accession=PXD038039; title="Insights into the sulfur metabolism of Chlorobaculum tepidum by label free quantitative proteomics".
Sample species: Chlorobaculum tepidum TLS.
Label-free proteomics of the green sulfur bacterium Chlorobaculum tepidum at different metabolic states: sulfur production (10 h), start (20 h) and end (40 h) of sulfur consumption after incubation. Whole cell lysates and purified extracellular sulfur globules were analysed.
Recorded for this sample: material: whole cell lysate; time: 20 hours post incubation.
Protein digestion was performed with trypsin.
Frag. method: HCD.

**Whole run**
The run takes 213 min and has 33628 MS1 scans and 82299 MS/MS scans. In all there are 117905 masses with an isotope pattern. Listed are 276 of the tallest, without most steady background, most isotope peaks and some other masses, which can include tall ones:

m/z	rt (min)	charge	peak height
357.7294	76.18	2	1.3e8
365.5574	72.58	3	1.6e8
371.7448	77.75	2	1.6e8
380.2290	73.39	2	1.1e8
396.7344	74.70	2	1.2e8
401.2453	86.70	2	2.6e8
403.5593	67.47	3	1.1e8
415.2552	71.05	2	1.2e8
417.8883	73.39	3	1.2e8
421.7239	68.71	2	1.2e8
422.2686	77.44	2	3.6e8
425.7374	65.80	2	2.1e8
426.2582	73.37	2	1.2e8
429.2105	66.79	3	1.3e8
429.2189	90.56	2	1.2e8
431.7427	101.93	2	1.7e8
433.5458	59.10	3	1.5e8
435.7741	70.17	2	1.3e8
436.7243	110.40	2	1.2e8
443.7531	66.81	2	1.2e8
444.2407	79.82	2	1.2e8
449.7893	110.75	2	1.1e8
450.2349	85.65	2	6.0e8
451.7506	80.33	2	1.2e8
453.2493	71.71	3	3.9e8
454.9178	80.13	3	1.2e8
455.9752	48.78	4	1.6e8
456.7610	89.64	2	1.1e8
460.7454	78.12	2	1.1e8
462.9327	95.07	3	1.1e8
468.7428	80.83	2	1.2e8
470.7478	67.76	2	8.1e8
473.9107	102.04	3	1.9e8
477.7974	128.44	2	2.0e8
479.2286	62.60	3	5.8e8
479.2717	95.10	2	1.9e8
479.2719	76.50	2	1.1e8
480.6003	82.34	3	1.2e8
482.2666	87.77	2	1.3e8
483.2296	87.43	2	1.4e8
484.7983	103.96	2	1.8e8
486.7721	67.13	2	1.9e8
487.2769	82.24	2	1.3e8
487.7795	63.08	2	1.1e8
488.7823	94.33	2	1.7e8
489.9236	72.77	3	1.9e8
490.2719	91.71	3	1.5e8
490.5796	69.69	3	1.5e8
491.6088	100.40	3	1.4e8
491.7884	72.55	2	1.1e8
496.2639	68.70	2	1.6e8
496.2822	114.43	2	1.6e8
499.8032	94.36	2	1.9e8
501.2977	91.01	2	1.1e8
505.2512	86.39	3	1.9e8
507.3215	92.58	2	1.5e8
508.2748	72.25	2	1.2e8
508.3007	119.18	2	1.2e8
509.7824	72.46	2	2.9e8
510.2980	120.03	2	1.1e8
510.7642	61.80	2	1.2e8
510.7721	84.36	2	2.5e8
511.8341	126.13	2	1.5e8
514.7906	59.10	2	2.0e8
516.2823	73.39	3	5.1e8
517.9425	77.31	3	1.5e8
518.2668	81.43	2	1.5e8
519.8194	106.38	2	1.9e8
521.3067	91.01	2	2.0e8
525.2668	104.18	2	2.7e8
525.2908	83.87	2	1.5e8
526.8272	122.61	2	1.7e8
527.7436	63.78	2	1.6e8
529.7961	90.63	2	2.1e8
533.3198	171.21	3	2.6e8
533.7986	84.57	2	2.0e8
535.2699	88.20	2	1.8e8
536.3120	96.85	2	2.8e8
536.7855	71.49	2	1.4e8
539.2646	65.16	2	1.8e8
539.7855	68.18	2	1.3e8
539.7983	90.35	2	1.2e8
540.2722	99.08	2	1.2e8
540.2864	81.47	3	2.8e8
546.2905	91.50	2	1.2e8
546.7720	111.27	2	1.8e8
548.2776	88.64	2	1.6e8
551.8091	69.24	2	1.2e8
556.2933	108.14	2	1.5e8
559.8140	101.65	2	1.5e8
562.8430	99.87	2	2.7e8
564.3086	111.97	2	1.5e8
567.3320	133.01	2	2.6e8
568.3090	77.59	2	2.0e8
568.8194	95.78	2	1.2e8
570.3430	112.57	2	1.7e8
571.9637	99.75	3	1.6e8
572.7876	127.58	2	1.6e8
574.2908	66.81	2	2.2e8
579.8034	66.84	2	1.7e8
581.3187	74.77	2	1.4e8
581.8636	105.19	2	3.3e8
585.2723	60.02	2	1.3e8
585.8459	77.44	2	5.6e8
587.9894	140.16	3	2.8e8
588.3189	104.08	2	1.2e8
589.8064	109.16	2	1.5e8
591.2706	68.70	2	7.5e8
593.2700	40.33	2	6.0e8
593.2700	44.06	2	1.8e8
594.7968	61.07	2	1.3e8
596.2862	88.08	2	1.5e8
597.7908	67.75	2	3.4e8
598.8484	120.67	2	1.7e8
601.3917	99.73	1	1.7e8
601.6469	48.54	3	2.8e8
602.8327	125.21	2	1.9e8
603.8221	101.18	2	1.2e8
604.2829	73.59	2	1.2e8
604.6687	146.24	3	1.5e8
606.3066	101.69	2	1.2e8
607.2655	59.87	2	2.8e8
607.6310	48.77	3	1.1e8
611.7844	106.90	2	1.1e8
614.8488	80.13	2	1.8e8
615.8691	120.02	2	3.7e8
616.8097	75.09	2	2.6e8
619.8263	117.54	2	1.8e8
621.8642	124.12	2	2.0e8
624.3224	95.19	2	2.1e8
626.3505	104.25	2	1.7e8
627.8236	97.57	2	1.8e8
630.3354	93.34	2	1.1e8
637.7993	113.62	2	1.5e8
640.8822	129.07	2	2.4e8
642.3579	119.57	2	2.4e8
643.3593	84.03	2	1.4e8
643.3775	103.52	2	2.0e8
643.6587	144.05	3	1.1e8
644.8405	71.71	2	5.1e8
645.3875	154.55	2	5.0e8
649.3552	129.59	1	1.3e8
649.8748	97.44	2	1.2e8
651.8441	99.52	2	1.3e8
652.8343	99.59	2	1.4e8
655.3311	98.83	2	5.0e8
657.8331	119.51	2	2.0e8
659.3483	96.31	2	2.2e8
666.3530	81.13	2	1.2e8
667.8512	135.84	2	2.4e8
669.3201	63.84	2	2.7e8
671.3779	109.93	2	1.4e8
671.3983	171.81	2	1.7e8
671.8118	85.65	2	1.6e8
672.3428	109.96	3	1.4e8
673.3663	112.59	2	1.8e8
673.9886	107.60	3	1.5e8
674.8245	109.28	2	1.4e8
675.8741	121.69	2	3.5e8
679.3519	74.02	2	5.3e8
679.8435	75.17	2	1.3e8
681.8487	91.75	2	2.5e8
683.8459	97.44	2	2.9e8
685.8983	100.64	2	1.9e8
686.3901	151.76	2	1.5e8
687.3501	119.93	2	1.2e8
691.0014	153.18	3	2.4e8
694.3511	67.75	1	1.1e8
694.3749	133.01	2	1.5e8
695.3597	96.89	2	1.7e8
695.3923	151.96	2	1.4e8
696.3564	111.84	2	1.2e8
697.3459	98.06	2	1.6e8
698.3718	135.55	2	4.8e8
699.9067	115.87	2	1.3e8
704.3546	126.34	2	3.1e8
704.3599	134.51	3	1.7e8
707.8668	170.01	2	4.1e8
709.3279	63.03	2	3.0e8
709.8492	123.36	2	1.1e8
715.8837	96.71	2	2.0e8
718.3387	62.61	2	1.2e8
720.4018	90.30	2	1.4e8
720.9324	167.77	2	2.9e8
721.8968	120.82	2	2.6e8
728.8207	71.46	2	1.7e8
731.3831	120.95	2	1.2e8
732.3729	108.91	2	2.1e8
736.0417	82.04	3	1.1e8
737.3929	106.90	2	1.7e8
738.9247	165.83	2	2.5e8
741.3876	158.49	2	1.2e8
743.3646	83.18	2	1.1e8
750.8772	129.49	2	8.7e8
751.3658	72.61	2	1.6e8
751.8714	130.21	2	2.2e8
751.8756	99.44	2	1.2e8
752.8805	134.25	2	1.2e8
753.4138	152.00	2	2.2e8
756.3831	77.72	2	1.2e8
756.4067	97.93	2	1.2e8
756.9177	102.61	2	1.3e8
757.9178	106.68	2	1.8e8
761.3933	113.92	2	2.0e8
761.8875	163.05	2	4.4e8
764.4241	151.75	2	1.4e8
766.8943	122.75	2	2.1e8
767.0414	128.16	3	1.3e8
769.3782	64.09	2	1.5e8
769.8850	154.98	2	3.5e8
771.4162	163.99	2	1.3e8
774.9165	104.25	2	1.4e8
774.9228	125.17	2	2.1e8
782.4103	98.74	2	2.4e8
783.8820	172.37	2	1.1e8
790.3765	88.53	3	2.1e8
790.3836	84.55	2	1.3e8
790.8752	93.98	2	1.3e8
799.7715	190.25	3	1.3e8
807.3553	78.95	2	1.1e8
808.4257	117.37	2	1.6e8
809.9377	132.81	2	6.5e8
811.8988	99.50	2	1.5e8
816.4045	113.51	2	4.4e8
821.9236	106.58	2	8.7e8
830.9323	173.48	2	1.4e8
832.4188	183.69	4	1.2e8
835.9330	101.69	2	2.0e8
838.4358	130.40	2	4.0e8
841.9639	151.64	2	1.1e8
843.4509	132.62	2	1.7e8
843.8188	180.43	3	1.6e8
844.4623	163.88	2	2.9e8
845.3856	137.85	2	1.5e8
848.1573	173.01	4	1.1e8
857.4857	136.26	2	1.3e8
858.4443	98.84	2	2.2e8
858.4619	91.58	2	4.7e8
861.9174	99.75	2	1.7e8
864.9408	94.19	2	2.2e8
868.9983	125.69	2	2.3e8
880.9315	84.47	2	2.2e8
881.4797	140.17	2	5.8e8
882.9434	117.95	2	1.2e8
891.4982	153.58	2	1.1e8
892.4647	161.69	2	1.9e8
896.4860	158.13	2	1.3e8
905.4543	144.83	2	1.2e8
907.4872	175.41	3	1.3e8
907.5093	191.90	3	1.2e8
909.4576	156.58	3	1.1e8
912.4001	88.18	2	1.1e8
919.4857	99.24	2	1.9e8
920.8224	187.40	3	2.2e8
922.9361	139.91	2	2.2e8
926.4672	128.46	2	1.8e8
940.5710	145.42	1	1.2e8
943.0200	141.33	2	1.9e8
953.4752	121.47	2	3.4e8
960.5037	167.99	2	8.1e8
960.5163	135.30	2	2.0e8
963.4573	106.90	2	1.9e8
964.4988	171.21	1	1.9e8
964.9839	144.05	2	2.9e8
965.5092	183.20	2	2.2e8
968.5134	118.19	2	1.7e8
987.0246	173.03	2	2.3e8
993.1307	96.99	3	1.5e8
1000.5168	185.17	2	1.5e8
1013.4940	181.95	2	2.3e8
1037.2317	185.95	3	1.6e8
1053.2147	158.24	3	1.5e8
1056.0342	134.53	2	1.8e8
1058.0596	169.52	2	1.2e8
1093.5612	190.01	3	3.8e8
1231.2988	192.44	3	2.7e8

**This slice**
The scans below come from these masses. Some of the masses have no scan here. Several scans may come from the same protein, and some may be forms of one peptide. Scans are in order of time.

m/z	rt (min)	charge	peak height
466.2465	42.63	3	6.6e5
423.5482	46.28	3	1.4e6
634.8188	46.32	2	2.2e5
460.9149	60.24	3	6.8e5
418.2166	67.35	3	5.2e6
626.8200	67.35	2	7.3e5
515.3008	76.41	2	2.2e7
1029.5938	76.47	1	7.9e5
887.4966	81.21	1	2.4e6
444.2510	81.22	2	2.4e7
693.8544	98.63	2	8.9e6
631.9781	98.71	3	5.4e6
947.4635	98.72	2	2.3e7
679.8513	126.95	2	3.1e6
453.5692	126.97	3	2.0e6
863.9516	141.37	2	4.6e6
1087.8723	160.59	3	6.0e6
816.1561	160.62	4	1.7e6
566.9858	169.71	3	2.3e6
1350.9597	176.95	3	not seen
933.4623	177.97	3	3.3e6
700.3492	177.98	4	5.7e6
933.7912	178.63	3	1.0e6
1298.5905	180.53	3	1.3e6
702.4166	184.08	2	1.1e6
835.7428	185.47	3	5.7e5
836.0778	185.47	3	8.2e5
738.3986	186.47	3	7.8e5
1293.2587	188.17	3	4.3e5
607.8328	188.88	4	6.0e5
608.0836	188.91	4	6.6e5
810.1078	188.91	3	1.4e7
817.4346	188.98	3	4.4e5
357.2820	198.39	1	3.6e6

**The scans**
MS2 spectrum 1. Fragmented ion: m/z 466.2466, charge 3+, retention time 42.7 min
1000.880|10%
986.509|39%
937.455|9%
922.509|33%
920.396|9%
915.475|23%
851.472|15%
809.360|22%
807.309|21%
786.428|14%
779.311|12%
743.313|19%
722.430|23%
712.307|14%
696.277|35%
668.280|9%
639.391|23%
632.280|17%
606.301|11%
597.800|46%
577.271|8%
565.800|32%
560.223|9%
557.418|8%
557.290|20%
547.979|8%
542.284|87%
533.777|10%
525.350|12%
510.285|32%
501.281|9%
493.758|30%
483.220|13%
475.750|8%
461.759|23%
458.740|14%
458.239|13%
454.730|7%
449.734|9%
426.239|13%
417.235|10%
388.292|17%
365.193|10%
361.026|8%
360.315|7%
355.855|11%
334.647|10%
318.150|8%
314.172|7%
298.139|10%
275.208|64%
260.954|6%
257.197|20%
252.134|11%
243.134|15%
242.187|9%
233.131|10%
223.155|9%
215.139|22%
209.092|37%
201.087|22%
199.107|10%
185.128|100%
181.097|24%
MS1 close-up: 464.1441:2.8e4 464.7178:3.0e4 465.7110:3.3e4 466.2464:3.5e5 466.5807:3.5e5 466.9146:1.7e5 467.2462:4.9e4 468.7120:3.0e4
Top hit: AIEPAEM(ox)NHIKK
Certainty: 99%
From: magnesium chelatase (CT1955, H2VFJ5)
Marked peaks: 275.208 y2 +KK | 388.292 y3 +I | 525.350 y4 +H | 639.391 y5 +N | 786.428 y6 +M(ox) | 915.475 y7 +E | 458.239 y7++ | 986.509 y8 +A | 493.758 y8++ | 542.284 y9++ +P | 185.128 b2 +AI | 314.172 b3 +E | 257.197 y2-H2O | 722.430 y6-CH4SO | 851.472 y7-CH4SO | 426.239 y7-CH4SO++ | 922.509 y8-CH4SO | 461.759 y8-CH4SO++ | 510.285 y9-CH4SO++ | 597.800 y10-H2O++ | 201.087 int. AE | 215.139 int. IE-CO | 242.187 int. IK | 243.134 int. IE | 298.139 int. EPA | 365.193 int. NHI | 696.277 int. PAEM(ox)NH | 458.740 y7++ isotope

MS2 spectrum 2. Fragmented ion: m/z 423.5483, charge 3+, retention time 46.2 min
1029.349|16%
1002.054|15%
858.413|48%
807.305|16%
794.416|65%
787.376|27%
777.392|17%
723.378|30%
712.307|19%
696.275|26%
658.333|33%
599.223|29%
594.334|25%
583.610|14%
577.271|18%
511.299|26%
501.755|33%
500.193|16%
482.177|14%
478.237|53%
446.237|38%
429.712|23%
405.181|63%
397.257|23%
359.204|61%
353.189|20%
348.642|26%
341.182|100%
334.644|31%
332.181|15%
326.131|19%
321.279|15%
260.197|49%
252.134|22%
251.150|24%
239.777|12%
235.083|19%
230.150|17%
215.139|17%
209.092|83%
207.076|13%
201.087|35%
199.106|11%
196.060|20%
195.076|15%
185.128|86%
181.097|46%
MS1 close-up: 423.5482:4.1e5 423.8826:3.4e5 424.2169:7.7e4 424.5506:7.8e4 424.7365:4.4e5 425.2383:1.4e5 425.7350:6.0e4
Compared with scan 1, the neutral mass is about 128.09 Da lighter. The peaks in common include scan 1's b2. Shifted by that mass: that scan's y3 to 260.197 (y2 here), y4 to 397.257 (y3 here), y5 to 511.299 (y4 here), y6 to 658.333 (y5 here), y7 to 787.376 (y6 here).
Top hit: AIEPAEM(ox)NHIK
Certainty: 99%
From: magnesium chelatase (CT1955, H2VFJ5)
Marked peaks: 260.197 y2 +IK | 397.257 y3 +H | 511.299 y4 +N | 658.333 y5 +M(ox) | 787.376 y6 +E | 858.413 y7 +A | 429.712 y7++ | 478.237 y8++ +P | 185.128 b2 +AI | 594.334 y5-CH4SO | 723.378 y6-CH4SO | 794.416 y7-CH4SO | 446.237 y8-CH4SO++ | 696.275 int. PAEM(ox)NH

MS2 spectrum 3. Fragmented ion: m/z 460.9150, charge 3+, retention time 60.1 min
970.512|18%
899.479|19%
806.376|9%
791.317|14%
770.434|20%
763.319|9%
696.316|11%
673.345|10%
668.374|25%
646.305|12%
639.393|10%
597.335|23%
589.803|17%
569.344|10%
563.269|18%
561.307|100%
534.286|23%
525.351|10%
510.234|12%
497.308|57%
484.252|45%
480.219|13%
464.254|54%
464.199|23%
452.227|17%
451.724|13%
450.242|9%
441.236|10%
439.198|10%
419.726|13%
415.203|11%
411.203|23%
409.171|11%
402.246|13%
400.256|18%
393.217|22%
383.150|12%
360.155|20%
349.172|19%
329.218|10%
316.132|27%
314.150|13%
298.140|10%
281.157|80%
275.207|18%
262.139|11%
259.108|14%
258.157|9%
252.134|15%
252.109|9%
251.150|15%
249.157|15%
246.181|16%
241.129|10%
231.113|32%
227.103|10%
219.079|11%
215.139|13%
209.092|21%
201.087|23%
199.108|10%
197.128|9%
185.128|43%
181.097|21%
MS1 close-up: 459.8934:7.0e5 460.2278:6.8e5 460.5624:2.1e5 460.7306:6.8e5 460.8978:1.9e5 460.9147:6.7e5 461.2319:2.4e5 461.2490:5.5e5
Relative to scan 1, this peptide measures about 15.99 Da lighter. Shared peaks include that scan's b2, y2, y4 and y5. Moved by the same mass, divided by the ion's charge: that scan's y6 to 770.434, y7 to 899.479, y7++ to 450.242, y8 to 970.512, y9++ to 534.286.
Top hit: AIEPAEMNHIKK
Certainty: 99%
From: magnesium chelatase (CT1955, H2VFJ5)
Marked peaks: 275.207 y2 +KK | 525.351 y4 +HI | 639.393 y5 +N | 770.434 y6 +M | 899.479 y7 +E | 450.242 y7++ | 970.512 y8 +A | 534.286 y9++ +P | 185.128 b2 +AI | 441.236 y7-H2O++ | 589.803 y10-H2O++ | 393.217 b4-H2O | 464.254 b5-H2O | 298.140 int. EPA | 383.150 int. MNH
Apparently also in the isolation window: TRPELAM(ox)VDSDK, charge 3, m/z 459.89; its peaks: 258.157 b2 | 262.139 y2 | 349.172 y3 | 464.199 y4 | 484.252 b4 | 563.269 y5 | 597.335 b5 | 668.374 b6

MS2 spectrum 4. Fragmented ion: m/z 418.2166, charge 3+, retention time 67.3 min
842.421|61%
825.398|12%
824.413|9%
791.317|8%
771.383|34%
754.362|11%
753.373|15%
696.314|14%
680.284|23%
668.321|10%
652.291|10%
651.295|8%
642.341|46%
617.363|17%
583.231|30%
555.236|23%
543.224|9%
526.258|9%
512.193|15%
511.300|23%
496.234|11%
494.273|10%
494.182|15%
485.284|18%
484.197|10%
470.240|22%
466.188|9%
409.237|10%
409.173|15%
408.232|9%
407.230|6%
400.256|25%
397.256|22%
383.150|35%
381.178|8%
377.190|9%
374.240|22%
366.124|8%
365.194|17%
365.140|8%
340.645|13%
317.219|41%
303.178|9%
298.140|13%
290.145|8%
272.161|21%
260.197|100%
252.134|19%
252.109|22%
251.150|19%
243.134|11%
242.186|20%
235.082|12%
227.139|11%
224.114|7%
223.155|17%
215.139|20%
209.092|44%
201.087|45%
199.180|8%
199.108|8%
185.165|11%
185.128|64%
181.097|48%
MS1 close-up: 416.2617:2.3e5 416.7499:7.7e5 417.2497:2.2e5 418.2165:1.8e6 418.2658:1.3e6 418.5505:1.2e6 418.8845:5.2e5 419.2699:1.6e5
Compared with scan 2, this peptide measures about 16.00 Da lighter. The peaks in common include scan 2's b2, y2, y3 and y4. Moved by the same mass, divided by the ion's charge: scan 2's y5 to 642.341, y6 to 771.383, y7 to 842.421, y8++ to 470.240.
Top hit: AIEPAEMNHIK
Certainty: 99%
From: magnesium chelatase (CT1955, H2VFJ5)
Marked peaks: 260.197 y2 +IK | 397.256 y3 +H | 511.300 y4 +N | 642.341 y5 +M | 771.383 y6 +E | 842.421 y7 +A | 470.240 y8++ +P | 185.128 b2 +AI | 242.186 y2-H2O | 494.273 y4-NH3 | 753.373 y6-H2O | 754.362 y6-NH3 | 377.190 y6-H2O++ | 824.413 y7-H2O | 825.398 y7-NH3 | 298.140 int. EPA | 365.194 int. NHI | 383.150 int. MNH | 496.234 int. MNHI | 512.193 int. EMNH | 543.224 int. PAEMN | 680.284 int. PAEMNH

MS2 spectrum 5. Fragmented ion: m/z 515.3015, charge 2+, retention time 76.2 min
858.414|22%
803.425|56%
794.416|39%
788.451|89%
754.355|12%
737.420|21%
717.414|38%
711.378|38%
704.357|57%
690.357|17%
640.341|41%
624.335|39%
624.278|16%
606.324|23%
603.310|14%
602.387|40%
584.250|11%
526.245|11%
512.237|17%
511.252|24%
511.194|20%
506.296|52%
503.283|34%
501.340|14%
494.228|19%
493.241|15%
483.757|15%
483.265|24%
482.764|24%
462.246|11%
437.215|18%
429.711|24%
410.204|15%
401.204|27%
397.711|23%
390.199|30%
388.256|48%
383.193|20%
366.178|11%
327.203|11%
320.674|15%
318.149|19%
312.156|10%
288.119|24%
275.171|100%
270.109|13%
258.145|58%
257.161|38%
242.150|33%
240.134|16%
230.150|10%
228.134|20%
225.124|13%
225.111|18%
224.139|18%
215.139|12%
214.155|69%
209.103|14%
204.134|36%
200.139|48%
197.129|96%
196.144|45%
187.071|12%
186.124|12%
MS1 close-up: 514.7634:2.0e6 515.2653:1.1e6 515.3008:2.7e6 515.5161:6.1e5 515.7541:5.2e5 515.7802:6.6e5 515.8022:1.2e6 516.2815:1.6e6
Top hit: QIADTIIQK
Certainty: 99%
From: magnesium chelatase (CT1955, H2VFJ5)
Marked peaks: 275.171 y2 +QK | 388.256 y3 +I | 501.340 y4 +I | 602.387 y5 +T | 717.414 y6 +D | 788.451 y7 +A | 242.150 b2 +QI | 257.161 y2-H2O | 258.145 y2-NH3 | 224.139 b2-H2O | 225.124 b2-NH3 | 410.204 b4-H2O | 511.252 b5-H2O | 512.237 b5-NH3 | 624.335 b6-H2O | 737.420 b7-H2O | 214.155 a2 | 506.296 parent-H2O++ | 270.109 int. ADT-H2O | 288.119 int. ADT | 401.204 int. IADT

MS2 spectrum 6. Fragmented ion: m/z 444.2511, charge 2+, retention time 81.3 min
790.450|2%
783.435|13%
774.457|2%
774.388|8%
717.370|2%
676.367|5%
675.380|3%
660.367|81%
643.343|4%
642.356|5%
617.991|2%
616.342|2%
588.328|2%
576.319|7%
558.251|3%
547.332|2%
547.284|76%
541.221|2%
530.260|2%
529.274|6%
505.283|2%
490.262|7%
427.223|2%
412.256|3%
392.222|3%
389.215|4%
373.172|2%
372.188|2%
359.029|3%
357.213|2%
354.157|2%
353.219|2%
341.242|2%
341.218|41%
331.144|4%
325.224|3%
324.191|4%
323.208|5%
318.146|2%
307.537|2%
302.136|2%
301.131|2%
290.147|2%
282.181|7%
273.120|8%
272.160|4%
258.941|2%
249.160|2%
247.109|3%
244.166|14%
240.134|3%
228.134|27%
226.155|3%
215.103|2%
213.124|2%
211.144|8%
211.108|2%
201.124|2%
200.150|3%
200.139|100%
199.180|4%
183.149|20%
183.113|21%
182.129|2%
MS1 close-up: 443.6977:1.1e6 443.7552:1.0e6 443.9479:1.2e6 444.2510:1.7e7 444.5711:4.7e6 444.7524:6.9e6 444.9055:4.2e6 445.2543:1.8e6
Top hit: NLLGTVDR
Certainty: 99%
From: magnesium chelatase (CT1955, H2VFJ5)
Marked peaks: 290.147 y2 +DR | 389.215 y3 +V | 490.262 y4 +T | 547.284 y5 +G | 660.367 y6 +L | 228.134 b2 +NL | 341.218 b3 +L | 273.120 y2-NH3 | 372.188 y3-NH3 | 529.274 y5-H2O | 530.260 y5-NH3 | 642.356 y6-H2O | 643.343 y6-NH3 | 211.108 b2-NH3 | 323.208 b3-H2O | 324.191 b3-NH3 | 200.139 a2 | 183.113 int. TV-H2O | 201.124 int. TV | 215.103 int. VD | 272.160 int. LGT | 373.172 int. GTVD

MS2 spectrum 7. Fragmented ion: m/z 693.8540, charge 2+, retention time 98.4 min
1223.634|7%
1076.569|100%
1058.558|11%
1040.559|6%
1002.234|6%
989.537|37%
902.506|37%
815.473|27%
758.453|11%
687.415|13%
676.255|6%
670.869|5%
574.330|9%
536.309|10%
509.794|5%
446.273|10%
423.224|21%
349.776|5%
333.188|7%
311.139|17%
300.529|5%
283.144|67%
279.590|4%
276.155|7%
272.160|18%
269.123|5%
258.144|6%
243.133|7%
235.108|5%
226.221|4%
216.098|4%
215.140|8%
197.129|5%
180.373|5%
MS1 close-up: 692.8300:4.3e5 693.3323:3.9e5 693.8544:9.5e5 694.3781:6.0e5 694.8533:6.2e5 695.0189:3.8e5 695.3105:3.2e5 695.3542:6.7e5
Top hit: YFSSSGALQLSAR
Certainty: 99%
From: magnesium chelatase (CT1955, H2VFJ5)
Marked peaks: 333.188 y3 +SAR | 446.273 y4 +L | 574.330 y5 +Q | 687.415 y6 +L | 758.453 y7 +A | 815.473 y8 +G | 902.506 y9 +S | 989.537 y10 +S | 1076.569 y11 +S | 1223.634 y12 +F | 311.139 b2 +YF | 1058.558 y11-H2O | 283.144 a2 | 216.098 int. SGA | 235.108 int. FS | 272.160 int. LSA

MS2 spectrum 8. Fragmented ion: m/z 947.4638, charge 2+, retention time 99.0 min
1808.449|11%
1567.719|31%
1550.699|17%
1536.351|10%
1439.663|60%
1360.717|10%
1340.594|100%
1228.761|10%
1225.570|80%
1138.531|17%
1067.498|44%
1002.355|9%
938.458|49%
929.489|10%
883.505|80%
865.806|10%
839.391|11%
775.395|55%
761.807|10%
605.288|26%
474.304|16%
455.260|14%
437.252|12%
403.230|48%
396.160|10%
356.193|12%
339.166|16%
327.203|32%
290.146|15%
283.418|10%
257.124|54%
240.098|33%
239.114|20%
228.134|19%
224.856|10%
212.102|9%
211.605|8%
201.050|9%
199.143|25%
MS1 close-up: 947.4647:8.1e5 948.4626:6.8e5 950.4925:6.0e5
Top hit: VVQQVDSAEYGISDIDR
Certainty: 99%
From: magnesium chelatase (CT1955, H2VFJ5)
Marked peaks: 290.146 y2 +DR | 403.230 y3 +I | 605.288 y5 +SD | 775.395 y7 +GI | 938.458 y8 +Y | 1067.498 y9 +E | 1138.531 y10 +A | 1225.570 y11 +S | 1340.594 y12 +D | 1439.663 y13 +V | 1567.719 y14 +Q | 199.143 b2 +VV | 327.203 b3 +Q | 455.260 b4 +Q | 1550.699 y14-NH3 | 839.391 y15-H2O++ | 437.252 b4-H2O | 228.134 int. VQ | 257.124 int. QQ | 356.193 int. VQQ

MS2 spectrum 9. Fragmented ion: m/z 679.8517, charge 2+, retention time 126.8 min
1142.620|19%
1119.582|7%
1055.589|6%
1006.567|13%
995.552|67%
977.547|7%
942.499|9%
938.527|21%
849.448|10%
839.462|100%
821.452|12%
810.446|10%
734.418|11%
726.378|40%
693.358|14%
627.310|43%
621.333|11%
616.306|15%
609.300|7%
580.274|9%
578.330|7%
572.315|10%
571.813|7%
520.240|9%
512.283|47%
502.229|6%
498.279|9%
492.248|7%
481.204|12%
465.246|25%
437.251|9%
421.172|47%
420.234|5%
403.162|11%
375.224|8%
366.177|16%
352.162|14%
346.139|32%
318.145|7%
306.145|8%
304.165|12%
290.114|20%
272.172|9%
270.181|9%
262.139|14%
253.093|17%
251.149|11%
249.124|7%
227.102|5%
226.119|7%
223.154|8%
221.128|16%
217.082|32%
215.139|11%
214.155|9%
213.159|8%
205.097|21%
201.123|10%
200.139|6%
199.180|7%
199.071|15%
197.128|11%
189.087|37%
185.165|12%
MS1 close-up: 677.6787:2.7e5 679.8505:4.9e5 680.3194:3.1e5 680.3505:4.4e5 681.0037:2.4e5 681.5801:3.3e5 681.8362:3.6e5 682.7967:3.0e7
Top hit: DTFGVLVDHLDK
Certainty: 99%
From: magnesium chelatase (CT1955, H2VFJ5)
Marked peaks: 262.139 y2 +DK | 375.224 y3 +L | 512.283 y4 +H | 627.310 y5 +D | 726.378 y6 +V | 839.462 y7 +L | 420.234 y7++ | 938.527 y8 +V | 995.552 y9 +G | 498.279 y9++ | 1142.620 y10 +F | 571.813 y10++ | 217.082 b2 +DT | 421.172 b4 +FG | 520.240 b5 +V | 609.300 y5-H2O | 821.452 y7-H2O | 977.547 y9-H2O | 199.071 b2-H2O | 346.139 b3-H2O | 403.162 b4-H2O | 502.229 b5-H2O | 189.087 a2 | 492.248 a5 | 185.165 int. VL-CO | 205.097 int. FG | 213.159 int. VL | 221.128 int. TF-CO | 223.154 int. HL-CO | 249.124 int. TF | 251.149 int. HL | 253.093 int. DH | 270.181 int. GVL | 304.165 int. FGV | 306.145 int. TFG | 352.162 int. VDH | 366.177 int. DHL | 465.246 int. LVDH | 481.204 int. DHLD

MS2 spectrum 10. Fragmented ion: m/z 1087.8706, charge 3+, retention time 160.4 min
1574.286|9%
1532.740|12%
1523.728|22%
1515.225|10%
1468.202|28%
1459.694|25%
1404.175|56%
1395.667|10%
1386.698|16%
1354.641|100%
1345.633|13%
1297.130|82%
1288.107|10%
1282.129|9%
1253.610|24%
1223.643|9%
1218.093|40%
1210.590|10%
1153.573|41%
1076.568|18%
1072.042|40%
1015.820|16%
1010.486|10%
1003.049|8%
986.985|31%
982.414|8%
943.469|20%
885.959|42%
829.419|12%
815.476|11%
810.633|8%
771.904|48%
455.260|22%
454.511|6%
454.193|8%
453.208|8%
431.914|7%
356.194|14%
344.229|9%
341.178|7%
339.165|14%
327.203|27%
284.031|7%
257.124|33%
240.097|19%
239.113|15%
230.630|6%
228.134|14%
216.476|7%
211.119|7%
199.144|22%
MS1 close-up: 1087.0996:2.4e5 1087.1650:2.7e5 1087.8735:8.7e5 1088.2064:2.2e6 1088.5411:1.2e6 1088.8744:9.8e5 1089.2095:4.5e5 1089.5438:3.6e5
Compared with scan 8, the neutral mass is about 1367.68 Da heavier. The peaks in common include that scan's b2, b3 and b4.
Top hit: VVQQVDSAEYGISDIDRYFSSSGALQLSAR
Certainty: 99%
From: magnesium chelatase (CT1955, H2VFJ5)
Marked peaks: 815.476 y8 | 1076.568 y11 +SSS | 1223.643 y12 +F | 1386.698 y13 +Y | 771.904 y14++ +R | 829.419 y15++ +D | 885.959 y16++ +I | 943.469 y17++ +D | 986.985 y18++ +S | 1072.042 y20++ +GI | 1153.573 y21++ +Y | 1218.093 y22++ +E | 1253.610 y23++ +A | 1297.130 y24++ +S | 1354.641 y25++ +D | 1404.175 y26++ +V | 1468.202 y27++ +Q | 199.144 b2 +VV | 327.203 b3 +Q | 455.260 b4 +Q | 1288.107 b24++ | 1345.633 y25-H2O++ | 1395.667 y26-NH3++ | 1459.694 y27-NH3++ | 1523.728 y28-NH3++ | 228.134 int. VQ | 257.124 int. QQ | 356.194 int. VQQ

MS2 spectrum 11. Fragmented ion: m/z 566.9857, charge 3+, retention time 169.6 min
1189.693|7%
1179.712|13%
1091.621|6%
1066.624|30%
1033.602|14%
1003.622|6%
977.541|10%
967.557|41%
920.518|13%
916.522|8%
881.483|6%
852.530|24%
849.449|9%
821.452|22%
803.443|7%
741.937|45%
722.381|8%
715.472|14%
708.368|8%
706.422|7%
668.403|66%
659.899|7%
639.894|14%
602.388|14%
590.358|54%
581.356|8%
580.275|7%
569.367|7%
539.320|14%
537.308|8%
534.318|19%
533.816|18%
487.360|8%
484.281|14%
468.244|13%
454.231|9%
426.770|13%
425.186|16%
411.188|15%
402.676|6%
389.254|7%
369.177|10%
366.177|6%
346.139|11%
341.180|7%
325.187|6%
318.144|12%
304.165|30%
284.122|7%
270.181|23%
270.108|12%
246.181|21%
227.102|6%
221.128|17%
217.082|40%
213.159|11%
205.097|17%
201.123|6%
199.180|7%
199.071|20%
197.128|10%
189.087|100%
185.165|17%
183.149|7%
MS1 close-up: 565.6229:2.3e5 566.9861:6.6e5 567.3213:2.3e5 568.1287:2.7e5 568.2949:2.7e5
Relative to scan 9, the neutral mass is about 340.25 Da heavier. Recurring here: that scan's b2. Moved by the same mass: scan 9's y2 to 602.388 (y5 here), y3 to 715.472 (y6 here), y4 to 852.530 (y7 here), y5 to 967.557 (y8 here), y6 to 1066.624 (y9 here).
Top hit: DTFGVLVDHLDKLVK
Certainty: 99%
From: magnesium chelatase (CT1955, H2VFJ5)
Marked peaks: 246.181 y2 +VK | 487.360 y4 +KL | 602.388 y5 +D | 715.472 y6 +L | 852.530 y7 +H | 426.770 y7++ | 967.557 y8 +D | 484.281 y8++ | 1066.624 y9 +V | 533.816 y9++ | 1179.712 y10 +L | 590.358 y10++ | 639.894 y11++ +V | 668.403 y12++ +G | 741.937 y13++ +F | 217.082 b2 +DT | 581.356 y10-H2O++ | 199.071 b2-H2O | 346.139 b3-H2O | 189.087 a2 | 185.165 int. VL-CO | 205.097 int. FG | 213.159 int. VL | 270.181 int. GVL | 304.165 int. FGV | 366.177 int. DHL | 534.318 y9++ isotope

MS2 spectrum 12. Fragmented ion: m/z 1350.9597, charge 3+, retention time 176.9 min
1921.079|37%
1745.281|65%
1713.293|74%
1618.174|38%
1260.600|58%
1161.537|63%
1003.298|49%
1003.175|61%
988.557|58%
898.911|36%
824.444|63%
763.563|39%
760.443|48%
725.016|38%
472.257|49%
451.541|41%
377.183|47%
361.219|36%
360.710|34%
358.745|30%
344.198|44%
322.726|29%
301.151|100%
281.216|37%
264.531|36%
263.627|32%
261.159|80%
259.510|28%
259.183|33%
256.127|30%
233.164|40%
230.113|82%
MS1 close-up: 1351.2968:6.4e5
Top hit: LFTQAPGTYGSQIDELVEDSAWESEEDLDNM(ox)FIKR as its M+1 isotope
Certainty: 60%
From: magnesium chelatase (CT1955, H2VFJ5), if the peptide is right
Marked peaks: 824.444 y6 | 1745.281 y30++ | 261.159 b2 +LF | 760.443 y6-CH4SO | 988.557 y8-CH4SO | 1713.293 y30-CH4SO++ | 344.198 b3-H2O | 472.257 b4-H2O | 233.164 a2 | 256.127 int. PGT | 301.151 int. TQA | 377.183 int. FTQ

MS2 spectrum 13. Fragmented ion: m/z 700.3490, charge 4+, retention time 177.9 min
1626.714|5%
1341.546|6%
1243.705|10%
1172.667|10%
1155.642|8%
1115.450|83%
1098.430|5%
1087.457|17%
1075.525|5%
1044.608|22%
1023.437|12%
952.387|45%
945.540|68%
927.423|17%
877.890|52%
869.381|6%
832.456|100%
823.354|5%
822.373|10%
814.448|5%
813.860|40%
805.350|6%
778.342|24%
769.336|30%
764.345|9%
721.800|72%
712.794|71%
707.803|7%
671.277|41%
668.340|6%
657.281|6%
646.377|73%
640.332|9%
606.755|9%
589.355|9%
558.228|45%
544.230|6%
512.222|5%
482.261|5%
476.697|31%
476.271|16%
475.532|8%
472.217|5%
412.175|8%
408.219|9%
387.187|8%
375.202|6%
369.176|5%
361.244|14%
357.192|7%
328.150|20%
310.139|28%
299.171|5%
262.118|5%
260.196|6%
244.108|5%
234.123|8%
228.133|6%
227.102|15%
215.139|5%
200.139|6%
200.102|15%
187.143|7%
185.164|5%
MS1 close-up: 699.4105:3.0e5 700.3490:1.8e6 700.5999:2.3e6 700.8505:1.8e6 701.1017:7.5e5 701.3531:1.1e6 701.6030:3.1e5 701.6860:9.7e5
Top hit: HRDENNGEYPETIAQVLWGLDTIK
Certainty: 99%
From: magnesium chelatase (CT1955, H2VFJ5)
Marked peaks: 260.196 y2 +IK | 361.244 y3 +T | 476.271 y4 +D | 589.355 y5 +L | 646.377 y6 +G | 832.456 y7 +W | 945.540 y8 +L | 1044.608 y9 +V | 1172.667 y10 +Q | 1243.705 y11 +A | 412.175 b7++ | 952.387 b8 +E | 476.697 b8++ | 1115.450 b9 +Y | 558.228 b9++ | 606.755 b10++ +P | 1341.546 b11 +E | 671.277 b11++ | 721.800 b12++ +T | 778.342 b13++ +I | 1626.714 b14 +A | 813.860 b14++ | 877.890 b15++ +Q | 927.423 b16++ +V | 814.448 y7-H2O | 408.219 y7-NH3++ | 1155.642 y10-NH3 | 1098.430 b9-NH3 | 712.794 b12-H2O++ | 769.336 b13-H2O++ | 805.350 b14-NH3++ | 869.381 b15-NH3++ | 1087.457 a9 | 187.143 int. TI-CO | 200.102 int. AQ | 200.139 int. QV-CO | 215.139 int. TI | 227.102 int. PE | 228.133 int. QV | 244.108 int. WG | 299.171 int. AQV | 310.139 int. PET-H2O | 328.150 int. PET | 357.192 int. LWG | 387.187 int. GLDT | 472.217 int. WGLD | 640.332 int. PETIAQ

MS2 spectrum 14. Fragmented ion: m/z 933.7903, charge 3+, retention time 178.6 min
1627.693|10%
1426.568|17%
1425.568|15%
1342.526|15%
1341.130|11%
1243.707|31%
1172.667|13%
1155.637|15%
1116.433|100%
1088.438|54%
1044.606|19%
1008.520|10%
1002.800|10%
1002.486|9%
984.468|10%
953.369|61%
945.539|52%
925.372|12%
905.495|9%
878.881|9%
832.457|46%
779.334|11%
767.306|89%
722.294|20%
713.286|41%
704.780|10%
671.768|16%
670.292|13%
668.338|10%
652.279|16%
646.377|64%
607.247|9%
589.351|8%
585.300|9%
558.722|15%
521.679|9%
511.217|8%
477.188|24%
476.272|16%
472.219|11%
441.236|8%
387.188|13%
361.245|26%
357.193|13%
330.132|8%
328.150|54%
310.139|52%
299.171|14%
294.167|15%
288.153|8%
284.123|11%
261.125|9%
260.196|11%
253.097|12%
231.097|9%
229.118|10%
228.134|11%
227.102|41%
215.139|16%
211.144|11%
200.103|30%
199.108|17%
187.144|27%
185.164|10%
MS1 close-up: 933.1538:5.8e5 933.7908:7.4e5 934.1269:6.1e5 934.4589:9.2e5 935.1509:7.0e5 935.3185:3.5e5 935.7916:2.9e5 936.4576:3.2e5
Against scan 13, the neutral mass is about 0.98 Da heavier. Shared peaks include scan 13's y4, y5, y6, y7, y8, y9, y10 and y11. Shifted by that mass, divided by the ion's charge: that scan's b8 to 953.369, b8++ to 477.188, b9 to 1116.433, b9++ to 558.722, b10++ to 607.247.
Top hit: HRDENN(deam)GEYPETIAQVLWGLDTIK
Certainty: 98%
From: magnesium chelatase (CT1955, H2VFJ5)
Marked peaks: 260.196 y2 +IK | 361.245 y3 +T | 476.272 y4 +D | 589.351 y5 +L | 646.377 y6 +G | 832.457 y7 +W | 945.539 y8 +L | 1044.606 y9 +V | 1172.667 y10 +Q | 1243.707 y11 +A | 294.167 b2 +HR | 652.279 b5 +DEN | 767.306 b6 +N(deam) | 953.369 b8 +GE | 477.188 b8++ | 1116.433 b9 +Y | 558.722 b9++ | 607.247 b10++ +P | 1342.526 b11 +E | 671.768 b11++ | 722.294 b12++ +T | 1627.693 b14 +IA | 1155.637 y10-NH3 | 1008.520 y18-NH3++ | 1425.568 b12-H2O | 713.286 b12-H2O++ | 925.372 a8 | 1088.438 a9 | 187.144 int. TI-CO | 199.108 int. PE-CO | 200.103 int. AQ | 215.139 int. TI | 227.102 int. PE | 228.134 int. QV | 229.118 int. LD | 231.097 int. ET | 261.125 int. YP | 299.171 int. AQV | 310.139 int. PET-H2O | 328.150 int. PET | 357.193 int. LWG | 387.188 int. GLDT | 441.236 int. PETI | 472.219 int. WGLD | 1426.568 b12-H2O isotope

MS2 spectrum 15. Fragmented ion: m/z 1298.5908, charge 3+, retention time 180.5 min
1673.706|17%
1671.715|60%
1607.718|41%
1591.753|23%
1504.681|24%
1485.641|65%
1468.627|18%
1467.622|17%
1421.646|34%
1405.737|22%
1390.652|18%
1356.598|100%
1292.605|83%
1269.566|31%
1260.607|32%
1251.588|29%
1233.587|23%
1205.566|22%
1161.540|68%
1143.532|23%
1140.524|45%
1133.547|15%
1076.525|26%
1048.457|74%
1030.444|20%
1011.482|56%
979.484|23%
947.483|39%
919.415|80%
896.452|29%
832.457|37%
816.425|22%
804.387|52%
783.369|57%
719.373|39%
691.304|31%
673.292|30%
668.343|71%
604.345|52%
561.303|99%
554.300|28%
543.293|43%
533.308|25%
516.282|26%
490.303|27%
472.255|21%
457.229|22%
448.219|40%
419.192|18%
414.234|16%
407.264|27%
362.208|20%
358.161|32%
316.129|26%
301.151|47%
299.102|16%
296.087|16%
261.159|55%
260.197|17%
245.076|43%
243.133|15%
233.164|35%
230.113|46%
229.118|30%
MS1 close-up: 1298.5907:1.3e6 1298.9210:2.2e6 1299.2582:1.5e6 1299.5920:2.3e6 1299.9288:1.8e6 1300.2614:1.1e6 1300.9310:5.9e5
Top hit: LFTQAPGTYGSQIDELVEDSAWESEEDLDNM(ox)FIK
Certainty: 99%
From: magnesium chelatase (CT1955, H2VFJ5)
Marked peaks: 260.197 y2 +IK | 407.264 y3 +F | 554.300 y4 +M(ox) | 668.343 y5 +N | 783.369 y6 +D | 896.452 y7 +L | 1011.482 y8 +D | 1140.524 y9 +E | 1269.566 y10 +E | 1356.598 y11 +S | 1485.641 y12 +E | 1671.715 y13 +W | 261.159 b2 +LF | 362.208 b3 +T | 561.303 b5 +QA | 816.425 b8 +PGT | 979.484 b9 +Y | 490.303 y4-CH4SO | 604.345 y5-CH4SO | 719.373 y6-CH4SO | 832.457 y7-CH4SO | 947.483 y8-CH4SO | 1076.525 y9-CH4SO | 1205.566 y10-CH4SO | 1292.605 y11-CH4SO | 1421.646 y12-CH4SO | 1467.622 y12-H2O | 1468.627 y12-NH3 | 1607.718 y13-CH4SO | 472.255 b4-H2O | 543.293 b5-H2O | 1233.587 b12-H2O | 233.164 a2 | 533.308 a5 | 229.118 int. ID | 230.113 int. TQ | 243.133 int. EL | 245.076 int. DE | 301.151 int. TQA | 316.129 int. WE | 358.161 int. IDE | 419.192 int. PGTY | 448.219 int. FTQA | 457.229 int. DELV

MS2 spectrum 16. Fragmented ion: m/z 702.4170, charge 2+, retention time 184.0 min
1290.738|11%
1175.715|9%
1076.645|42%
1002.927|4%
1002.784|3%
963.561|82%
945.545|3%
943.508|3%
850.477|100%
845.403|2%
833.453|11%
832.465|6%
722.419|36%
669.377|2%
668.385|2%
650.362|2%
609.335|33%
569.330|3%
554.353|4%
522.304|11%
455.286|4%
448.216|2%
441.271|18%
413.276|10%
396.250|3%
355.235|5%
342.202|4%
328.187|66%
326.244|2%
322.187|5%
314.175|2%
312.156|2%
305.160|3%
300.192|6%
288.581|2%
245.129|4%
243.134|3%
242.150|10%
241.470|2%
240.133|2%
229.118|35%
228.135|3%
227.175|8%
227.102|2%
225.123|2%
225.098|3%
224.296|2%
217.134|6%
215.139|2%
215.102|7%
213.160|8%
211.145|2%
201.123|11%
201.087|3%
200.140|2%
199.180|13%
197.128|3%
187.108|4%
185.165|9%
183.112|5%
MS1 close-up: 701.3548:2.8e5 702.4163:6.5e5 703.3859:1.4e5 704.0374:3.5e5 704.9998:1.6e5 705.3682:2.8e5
Top hit: IDVLIQISSIFR
Certainty: 99%
From: magnesium chelatase (CT1955, H2VFJ5)
Marked peaks: 322.187 y2 +FR | 522.304 y4 +SI | 609.335 y5 +S | 722.419 y6 +I | 850.477 y7 +Q | 963.561 y8 +I | 1076.645 y9 +L | 1175.715 y10 +V | 1290.738 y11 +D | 229.118 b2 +ID | 328.187 b3 +V | 441.271 b4 +L | 554.353 b5 +I | 305.160 y2-NH3 | 832.465 y7-H2O | 833.453 y7-NH3 | 945.545 y8-H2O | 201.123 a2 | 300.192 a3 | 413.276 a4 | 185.165 int. VL-CO | 187.108 int. DV-CO | 199.180 int. LI-CO | 213.160 int. VL | 215.102 int. DV | 227.175 int. LI | 242.150 int. IQ | 326.244 int. VLI | 355.235 int. LIQ

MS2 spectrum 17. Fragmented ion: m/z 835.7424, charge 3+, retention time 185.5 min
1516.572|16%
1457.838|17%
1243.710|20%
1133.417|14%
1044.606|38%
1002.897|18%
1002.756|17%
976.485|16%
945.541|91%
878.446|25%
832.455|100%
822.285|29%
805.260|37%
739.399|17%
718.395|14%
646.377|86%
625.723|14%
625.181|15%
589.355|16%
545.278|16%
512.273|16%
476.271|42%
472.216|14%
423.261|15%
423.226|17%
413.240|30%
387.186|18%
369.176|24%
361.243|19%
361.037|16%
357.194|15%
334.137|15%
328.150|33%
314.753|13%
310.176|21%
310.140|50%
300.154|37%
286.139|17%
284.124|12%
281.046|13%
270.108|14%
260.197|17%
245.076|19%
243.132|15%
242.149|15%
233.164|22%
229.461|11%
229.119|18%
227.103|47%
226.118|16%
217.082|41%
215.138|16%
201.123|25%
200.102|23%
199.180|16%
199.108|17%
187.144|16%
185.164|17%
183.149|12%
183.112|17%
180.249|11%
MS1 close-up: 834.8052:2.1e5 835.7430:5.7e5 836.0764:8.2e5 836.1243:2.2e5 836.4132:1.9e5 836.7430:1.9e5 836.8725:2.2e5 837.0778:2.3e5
Relative to scan 13, this peptide measures about 293.16 Da lighter. Shared peaks include that scan's y3, y4, y5, y6, y7, y8, y9 and y11. Shifted by that mass: that scan's b9 to 822.285 (b7 here).
Top hit: DENNGEYPETIAQVLWGLDTIK
Certainty: 99%
From: magnesium chelatase (CT1955, H2VFJ5)
Marked peaks: 260.197 y2 +IK | 361.243 y3 +T | 476.271 y4 +D | 589.355 y5 +L | 646.377 y6 +G | 832.455 y7 +W | 945.541 y8 +L | 1044.606 y9 +V | 1243.710 y11 +AQ | 1457.838 y13 +TI | 245.076 b2 +DE | 822.285 b7 | 805.260 b7-NH3 | 217.082 a2 | 286.139 int. GLD | 310.140 int. PET-H2O | 328.150 int. PET | 357.194 int. LWG | 387.186 int. GLDT | 472.216 int. WGLD | 512.273 int. PETIA

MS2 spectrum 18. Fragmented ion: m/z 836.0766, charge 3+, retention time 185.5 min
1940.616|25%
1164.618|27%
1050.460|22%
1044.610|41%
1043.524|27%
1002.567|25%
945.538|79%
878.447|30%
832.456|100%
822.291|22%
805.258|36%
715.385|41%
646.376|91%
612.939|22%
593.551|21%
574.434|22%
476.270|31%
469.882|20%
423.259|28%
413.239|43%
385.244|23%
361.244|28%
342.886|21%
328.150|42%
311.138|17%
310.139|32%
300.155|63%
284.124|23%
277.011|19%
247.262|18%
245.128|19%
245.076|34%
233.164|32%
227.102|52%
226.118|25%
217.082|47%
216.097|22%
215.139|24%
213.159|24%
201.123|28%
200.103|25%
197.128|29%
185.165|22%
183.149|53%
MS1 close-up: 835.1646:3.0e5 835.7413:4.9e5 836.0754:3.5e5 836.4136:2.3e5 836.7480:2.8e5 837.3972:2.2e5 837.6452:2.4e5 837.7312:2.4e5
Top hit: DENNGEYPETIAQVLWGLDTIK as its M+1 isotope
Certainty: 90%
From: magnesium chelatase (CT1955, H2VFJ5)
Marked peaks: 361.244 y3 +TIK | 476.270 y4 +D | 646.376 y6 +GL | 832.456 y7 +W | 945.538 y8 +L | 1044.610 y9 +V | 245.076 b2 +DE | 822.291 b7 | 805.258 b7-NH3 | 217.082 a2 | 310.139 int. PET-H2O | 328.150 int. PET

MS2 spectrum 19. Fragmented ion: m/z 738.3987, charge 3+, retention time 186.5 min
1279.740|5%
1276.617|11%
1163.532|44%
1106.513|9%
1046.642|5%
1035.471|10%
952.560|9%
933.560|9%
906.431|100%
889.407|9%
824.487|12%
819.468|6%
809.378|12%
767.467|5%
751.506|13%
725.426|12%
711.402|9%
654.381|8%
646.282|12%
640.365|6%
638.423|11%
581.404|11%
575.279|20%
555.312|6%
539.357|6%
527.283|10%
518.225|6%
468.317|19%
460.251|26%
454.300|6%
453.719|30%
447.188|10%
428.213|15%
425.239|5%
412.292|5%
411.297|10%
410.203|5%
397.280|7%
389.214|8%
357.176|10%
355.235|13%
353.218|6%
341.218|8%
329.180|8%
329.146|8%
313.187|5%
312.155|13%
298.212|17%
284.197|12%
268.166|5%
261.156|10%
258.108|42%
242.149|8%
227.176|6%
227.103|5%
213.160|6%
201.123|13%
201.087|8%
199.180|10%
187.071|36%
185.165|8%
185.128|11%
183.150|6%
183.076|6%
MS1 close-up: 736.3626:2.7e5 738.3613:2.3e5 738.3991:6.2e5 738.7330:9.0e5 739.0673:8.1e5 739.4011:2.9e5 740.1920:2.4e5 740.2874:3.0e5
Top hit: GEAVAVIIALIGAEPAYDAQNK
Certainty: 99%
From: magnesium chelatase (CT1955, H2VFJ5)
Marked peaks: 261.156 y2 +NK | 389.214 y3 +Q | 460.251 y4 +A | 575.279 y5 +D | 809.378 y7 +AY | 906.431 y8 +P | 453.719 y8++ | 1035.471 y9 +E | 1106.513 y10 +A | 1163.532 y11 +G | 1276.617 y12 +I | 187.071 b2 +GE | 258.108 b3 +A | 357.176 b4 +V | 428.213 b5 +A | 527.283 b6 +V | 640.365 b7 +I | 824.487 b9 +IA | 889.407 y8-NH3 | 410.203 b5-H2O | 329.180 a4 | 183.076 int. EA-H2O | 185.128 int. IA | 185.165 int. VI-CO | 199.180 int. II-CO | 201.087 int. EA | 213.160 int. VI | 227.103 int. EP | 227.176 int. II | 242.149 int. AVA | 284.197 int. AVI | 298.212 int. IIA | 341.218 int. AVAV | 355.235 int. ALIG | 397.280 int. AVII | 411.297 int. IIAL | 447.188 int. PAYD | 518.225 int. PAYDA | 646.282 int. PAYDAQ

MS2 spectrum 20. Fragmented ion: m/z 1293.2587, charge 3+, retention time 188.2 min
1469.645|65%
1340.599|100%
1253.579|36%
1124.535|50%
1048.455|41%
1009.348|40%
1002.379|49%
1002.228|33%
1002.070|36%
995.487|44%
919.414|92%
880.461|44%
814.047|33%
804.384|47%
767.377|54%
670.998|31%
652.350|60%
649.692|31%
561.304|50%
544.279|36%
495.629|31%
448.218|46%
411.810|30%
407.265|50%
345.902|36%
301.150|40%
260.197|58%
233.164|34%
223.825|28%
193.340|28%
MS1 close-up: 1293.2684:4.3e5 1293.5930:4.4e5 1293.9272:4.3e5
Compared with scan 15, the neutral mass is about 16.00 Da lighter. Recurring here: scan 15's b5, y2 and y3. Shifted by that mass: scan 15's y5 to 652.350, y6 to 767.377, y7 to 880.461, y8 to 995.487, y9 to 1124.535.
Top hit: LFTQAPGTYGSQIDELVEDSAWESEEDLDNMFIK
Certainty: 90%
From: magnesium chelatase (CT1955, H2VFJ5)
Marked peaks: 260.197 y2 +IK | 407.265 y3 +F | 652.350 y5 +NM | 767.377 y6 +D | 880.461 y7 +L | 995.487 y8 +D | 1124.535 y9 +E | 1253.579 y10 +E | 1340.599 y11 +S | 1469.645 y12 +E | 561.304 b5 | 544.279 b5-NH3 | 233.164 a2 | 301.150 int. TQA | 448.218 int. FTQA

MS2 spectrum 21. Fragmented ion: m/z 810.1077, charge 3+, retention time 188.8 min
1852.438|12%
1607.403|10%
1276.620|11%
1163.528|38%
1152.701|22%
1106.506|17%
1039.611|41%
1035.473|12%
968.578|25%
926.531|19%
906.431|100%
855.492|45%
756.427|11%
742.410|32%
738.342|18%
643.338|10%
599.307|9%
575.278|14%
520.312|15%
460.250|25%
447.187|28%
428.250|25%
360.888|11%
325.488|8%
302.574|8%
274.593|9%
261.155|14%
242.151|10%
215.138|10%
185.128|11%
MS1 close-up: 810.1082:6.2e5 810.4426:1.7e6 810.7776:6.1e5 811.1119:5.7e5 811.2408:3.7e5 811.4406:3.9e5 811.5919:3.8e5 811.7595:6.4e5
Compared with scan 19, this peptide measures about 215.13 Da heavier. The peaks in common include that scan's y2, y4, y5, y8, y9, y10, y11 and y12. Moved by the same mass: that scan's b5 to 643.338 (b7 here), b6 to 742.410 (b8 here), b7 to 855.492 (b9 here), b9 to 1039.611 (b11 here).
Top hit: SKGEAVAVIIALIGAEPAYDAQNK
Certainty: 99%
From: magnesium chelatase (CT1955, H2VFJ5)
Marked peaks: 261.155 y2 +NK | 460.250 y4 +AQ | 575.278 y5 +D | 738.342 y6 +Y | 906.431 y8 +PA | 1035.473 y9 +E | 1106.506 y10 +A | 1163.528 y11 +G | 1276.620 y12 +I | 643.338 b7 | 742.410 b8 +V | 855.492 b9 +I | 428.250 b9++ | 968.578 b10 +I | 1039.611 b11 +A | 520.312 b11++ | 1152.701 b12 +L | 185.128 int. IA | 242.151 int. AVA | 447.187 int. PAYD

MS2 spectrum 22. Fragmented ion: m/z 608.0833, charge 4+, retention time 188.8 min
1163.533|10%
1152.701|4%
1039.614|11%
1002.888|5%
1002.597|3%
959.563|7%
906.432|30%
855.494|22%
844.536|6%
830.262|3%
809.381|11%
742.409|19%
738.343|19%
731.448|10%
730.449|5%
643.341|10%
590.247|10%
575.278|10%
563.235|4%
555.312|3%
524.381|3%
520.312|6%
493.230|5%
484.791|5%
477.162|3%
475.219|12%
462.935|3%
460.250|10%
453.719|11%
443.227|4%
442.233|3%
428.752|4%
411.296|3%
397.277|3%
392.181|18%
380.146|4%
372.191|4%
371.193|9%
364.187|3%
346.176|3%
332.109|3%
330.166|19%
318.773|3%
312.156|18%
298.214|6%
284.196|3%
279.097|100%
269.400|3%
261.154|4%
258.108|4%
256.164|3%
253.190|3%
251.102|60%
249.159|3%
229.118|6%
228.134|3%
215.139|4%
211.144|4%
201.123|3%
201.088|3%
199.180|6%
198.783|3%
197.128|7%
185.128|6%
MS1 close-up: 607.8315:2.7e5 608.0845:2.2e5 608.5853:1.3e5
Top hit: SKGEAVAVIIALIGAEPAYDAQNK as its M+1 isotope
Certainty: 99%
From: magnesium chelatase (CT1955, H2VFJ5)
Marked peaks: 261.154 y2 +NK | 460.250 y4 +AQ | 575.278 y5 +D | 738.343 y6 +Y | 809.381 y7 +A | 906.432 y8 +P | 453.719 y8++ | 1163.533 y11 +GAE | 643.341 b7 | 742.409 b8 +V | 855.494 b9 +I | 484.791 b10++ +I | 1039.614 b11 +A | 520.312 b11++ | 1152.701 b12 +L | 372.191 y3-NH3 | 443.227 y4-NH3 | 258.108 int. GEA | 284.196 int. AVI | 298.214 int. IIA | 371.193 int. EAVA | 411.296 int. IIAL

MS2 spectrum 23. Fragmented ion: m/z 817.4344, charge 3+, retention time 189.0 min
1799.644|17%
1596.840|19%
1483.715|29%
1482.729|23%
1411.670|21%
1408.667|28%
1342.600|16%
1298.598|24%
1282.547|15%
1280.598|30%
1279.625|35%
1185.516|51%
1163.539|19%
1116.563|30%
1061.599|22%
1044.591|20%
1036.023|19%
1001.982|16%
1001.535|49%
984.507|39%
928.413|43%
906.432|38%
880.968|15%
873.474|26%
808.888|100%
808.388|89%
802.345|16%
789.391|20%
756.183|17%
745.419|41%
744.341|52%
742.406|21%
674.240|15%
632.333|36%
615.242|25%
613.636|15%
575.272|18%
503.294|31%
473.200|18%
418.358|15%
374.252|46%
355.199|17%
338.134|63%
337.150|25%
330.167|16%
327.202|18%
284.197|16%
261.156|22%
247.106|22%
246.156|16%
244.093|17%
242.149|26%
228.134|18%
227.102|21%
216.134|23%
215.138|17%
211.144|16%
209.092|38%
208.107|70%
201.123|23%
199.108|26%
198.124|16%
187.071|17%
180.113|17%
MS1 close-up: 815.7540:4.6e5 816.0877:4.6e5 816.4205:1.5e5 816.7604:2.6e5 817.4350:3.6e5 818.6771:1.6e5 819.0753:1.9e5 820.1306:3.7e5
Top hit: SKGEAVAVIIALIGAEPAYDAQNK and a sodium ion in place of a proton (+21.982 Da), position not fixed by the fragments
Certainty: 40%
From: magnesium chelatase (CT1955, H2VFJ5), if the peptide is right
Marked peaks: 261.156 y2 +NK | 575.272 y5 +DAQ | 906.432 y8 +PAY | 1185.516 y11 +GAE(na) | 1298.598 y12 +I | 1411.670 y13 +L | 1482.729 y14 +A | 216.134 b2 +SK | 742.406 b8 | 1280.598 y12-H2O | 789.391 y15-H2O++ | 198.124 b2-H2O | 199.108 b2-NH3

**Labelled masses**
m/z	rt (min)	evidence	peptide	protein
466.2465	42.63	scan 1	AIEPAEM(ox)NHIKK	magnesium chelatase (H2VFJ5)
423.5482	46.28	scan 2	AIEPAEM(ox)NHIK	magnesium chelatase (H2VFJ5)
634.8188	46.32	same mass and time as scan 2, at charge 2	AIEPAEM(ox)NHIK	magnesium chelatase (H2VFJ5)
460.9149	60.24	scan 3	AIEPAEMNHIKK	magnesium chelatase (H2VFJ5)
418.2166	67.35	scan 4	AIEPAEMNHIK	magnesium chelatase (H2VFJ5)
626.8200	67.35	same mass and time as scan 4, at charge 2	AIEPAEMNHIK	magnesium chelatase (H2VFJ5)
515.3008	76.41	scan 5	QIADTIIQK	magnesium chelatase (H2VFJ5)
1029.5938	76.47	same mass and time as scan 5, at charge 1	QIADTIIQK	magnesium chelatase (H2VFJ5)
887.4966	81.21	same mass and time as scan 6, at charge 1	NLLGTVDR	magnesium chelatase (H2VFJ5)
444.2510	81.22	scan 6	NLLGTVDR	magnesium chelatase (H2VFJ5)
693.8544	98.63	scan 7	YFSSSGALQLSAR	magnesium chelatase (H2VFJ5)
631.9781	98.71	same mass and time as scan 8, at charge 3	VVQQVDSAEYGISDIDR	magnesium chelatase (H2VFJ5)
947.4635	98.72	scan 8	VVQQVDSAEYGISDIDR	magnesium chelatase (H2VFJ5)
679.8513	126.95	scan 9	DTFGVLVDHLDK	magnesium chelatase (H2VFJ5)
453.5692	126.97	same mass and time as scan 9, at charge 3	DTFGVLVDHLDK	magnesium chelatase (H2VFJ5)
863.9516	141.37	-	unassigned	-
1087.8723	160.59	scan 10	VVQQVDSAEYGISDIDRYFSSSGALQLSAR	magnesium chelatase (H2VFJ5)
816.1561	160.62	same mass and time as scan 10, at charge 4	VVQQVDSAEYGISDIDRYFSSSGALQLSAR	magnesium chelatase (H2VFJ5)
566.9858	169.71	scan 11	DTFGVLVDHLDKLVK	magnesium chelatase (H2VFJ5)
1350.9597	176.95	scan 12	LFTQAPGTYGSQIDELVEDSAWESEEDLDNM(ox)FIKR as its M+1 isotope (uncertain)	magnesium chelatase (H2VFJ5), if the peptide is right
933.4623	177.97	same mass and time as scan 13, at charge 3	HRDENNGEYPETIAQVLWGLDTIK	magnesium chelatase (H2VFJ5)
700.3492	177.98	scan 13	HRDENNGEYPETIAQVLWGLDTIK	magnesium chelatase (H2VFJ5)
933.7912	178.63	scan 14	HRDENN(deam)GEYPETIAQVLWGLDTIK	magnesium chelatase (H2VFJ5)
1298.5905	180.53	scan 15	LFTQAPGTYGSQIDELVEDSAWESEEDLDNM(ox)FIK	magnesium chelatase (H2VFJ5)
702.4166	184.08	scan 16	IDVLIQISSIFR	magnesium chelatase (H2VFJ5)
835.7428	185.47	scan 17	DENNGEYPETIAQVLWGLDTIK	magnesium chelatase (H2VFJ5)
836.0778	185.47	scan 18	DENNGEYPETIAQVLWGLDTIK as its M+1 isotope	magnesium chelatase (H2VFJ5)
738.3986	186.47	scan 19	GEAVAVIIALIGAEPAYDAQNK	magnesium chelatase (H2VFJ5)
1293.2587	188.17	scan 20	LFTQAPGTYGSQIDELVEDSAWESEEDLDNMFIK	magnesium chelatase (H2VFJ5)
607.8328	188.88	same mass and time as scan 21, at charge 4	SKGEAVAVIIALIGAEPAYDAQNK	magnesium chelatase (H2VFJ5)
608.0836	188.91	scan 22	SKGEAVAVIIALIGAEPAYDAQNK as its M+1 isotope	magnesium chelatase (H2VFJ5)
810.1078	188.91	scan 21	SKGEAVAVIIALIGAEPAYDAQNK	magnesium chelatase (H2VFJ5)
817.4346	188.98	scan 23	SKGEAVAVIIALIGAEPAYDAQNK, carrying a sodium ion in place of a proton (+21.982 Da) at an undetermined site (only a guess)	magnesium chelatase (H2VFJ5), if the peptide is right
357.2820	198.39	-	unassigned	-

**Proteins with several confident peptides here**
- Scans 1, 2, 3, 4, 5, 6, 7, 8, 9, 10, 11, 13, 14, 15, 16, 17, 18, 19, 20, 21 and 22: 15 peptides of magnesium chelatase (CT1955, H2VFJ5). These scans cover residues 923-979, 996-1022, 1027-1038, 1057-1090 and 1111-1148 of its 1295 residues. Scans 12 and 23 may belong here too.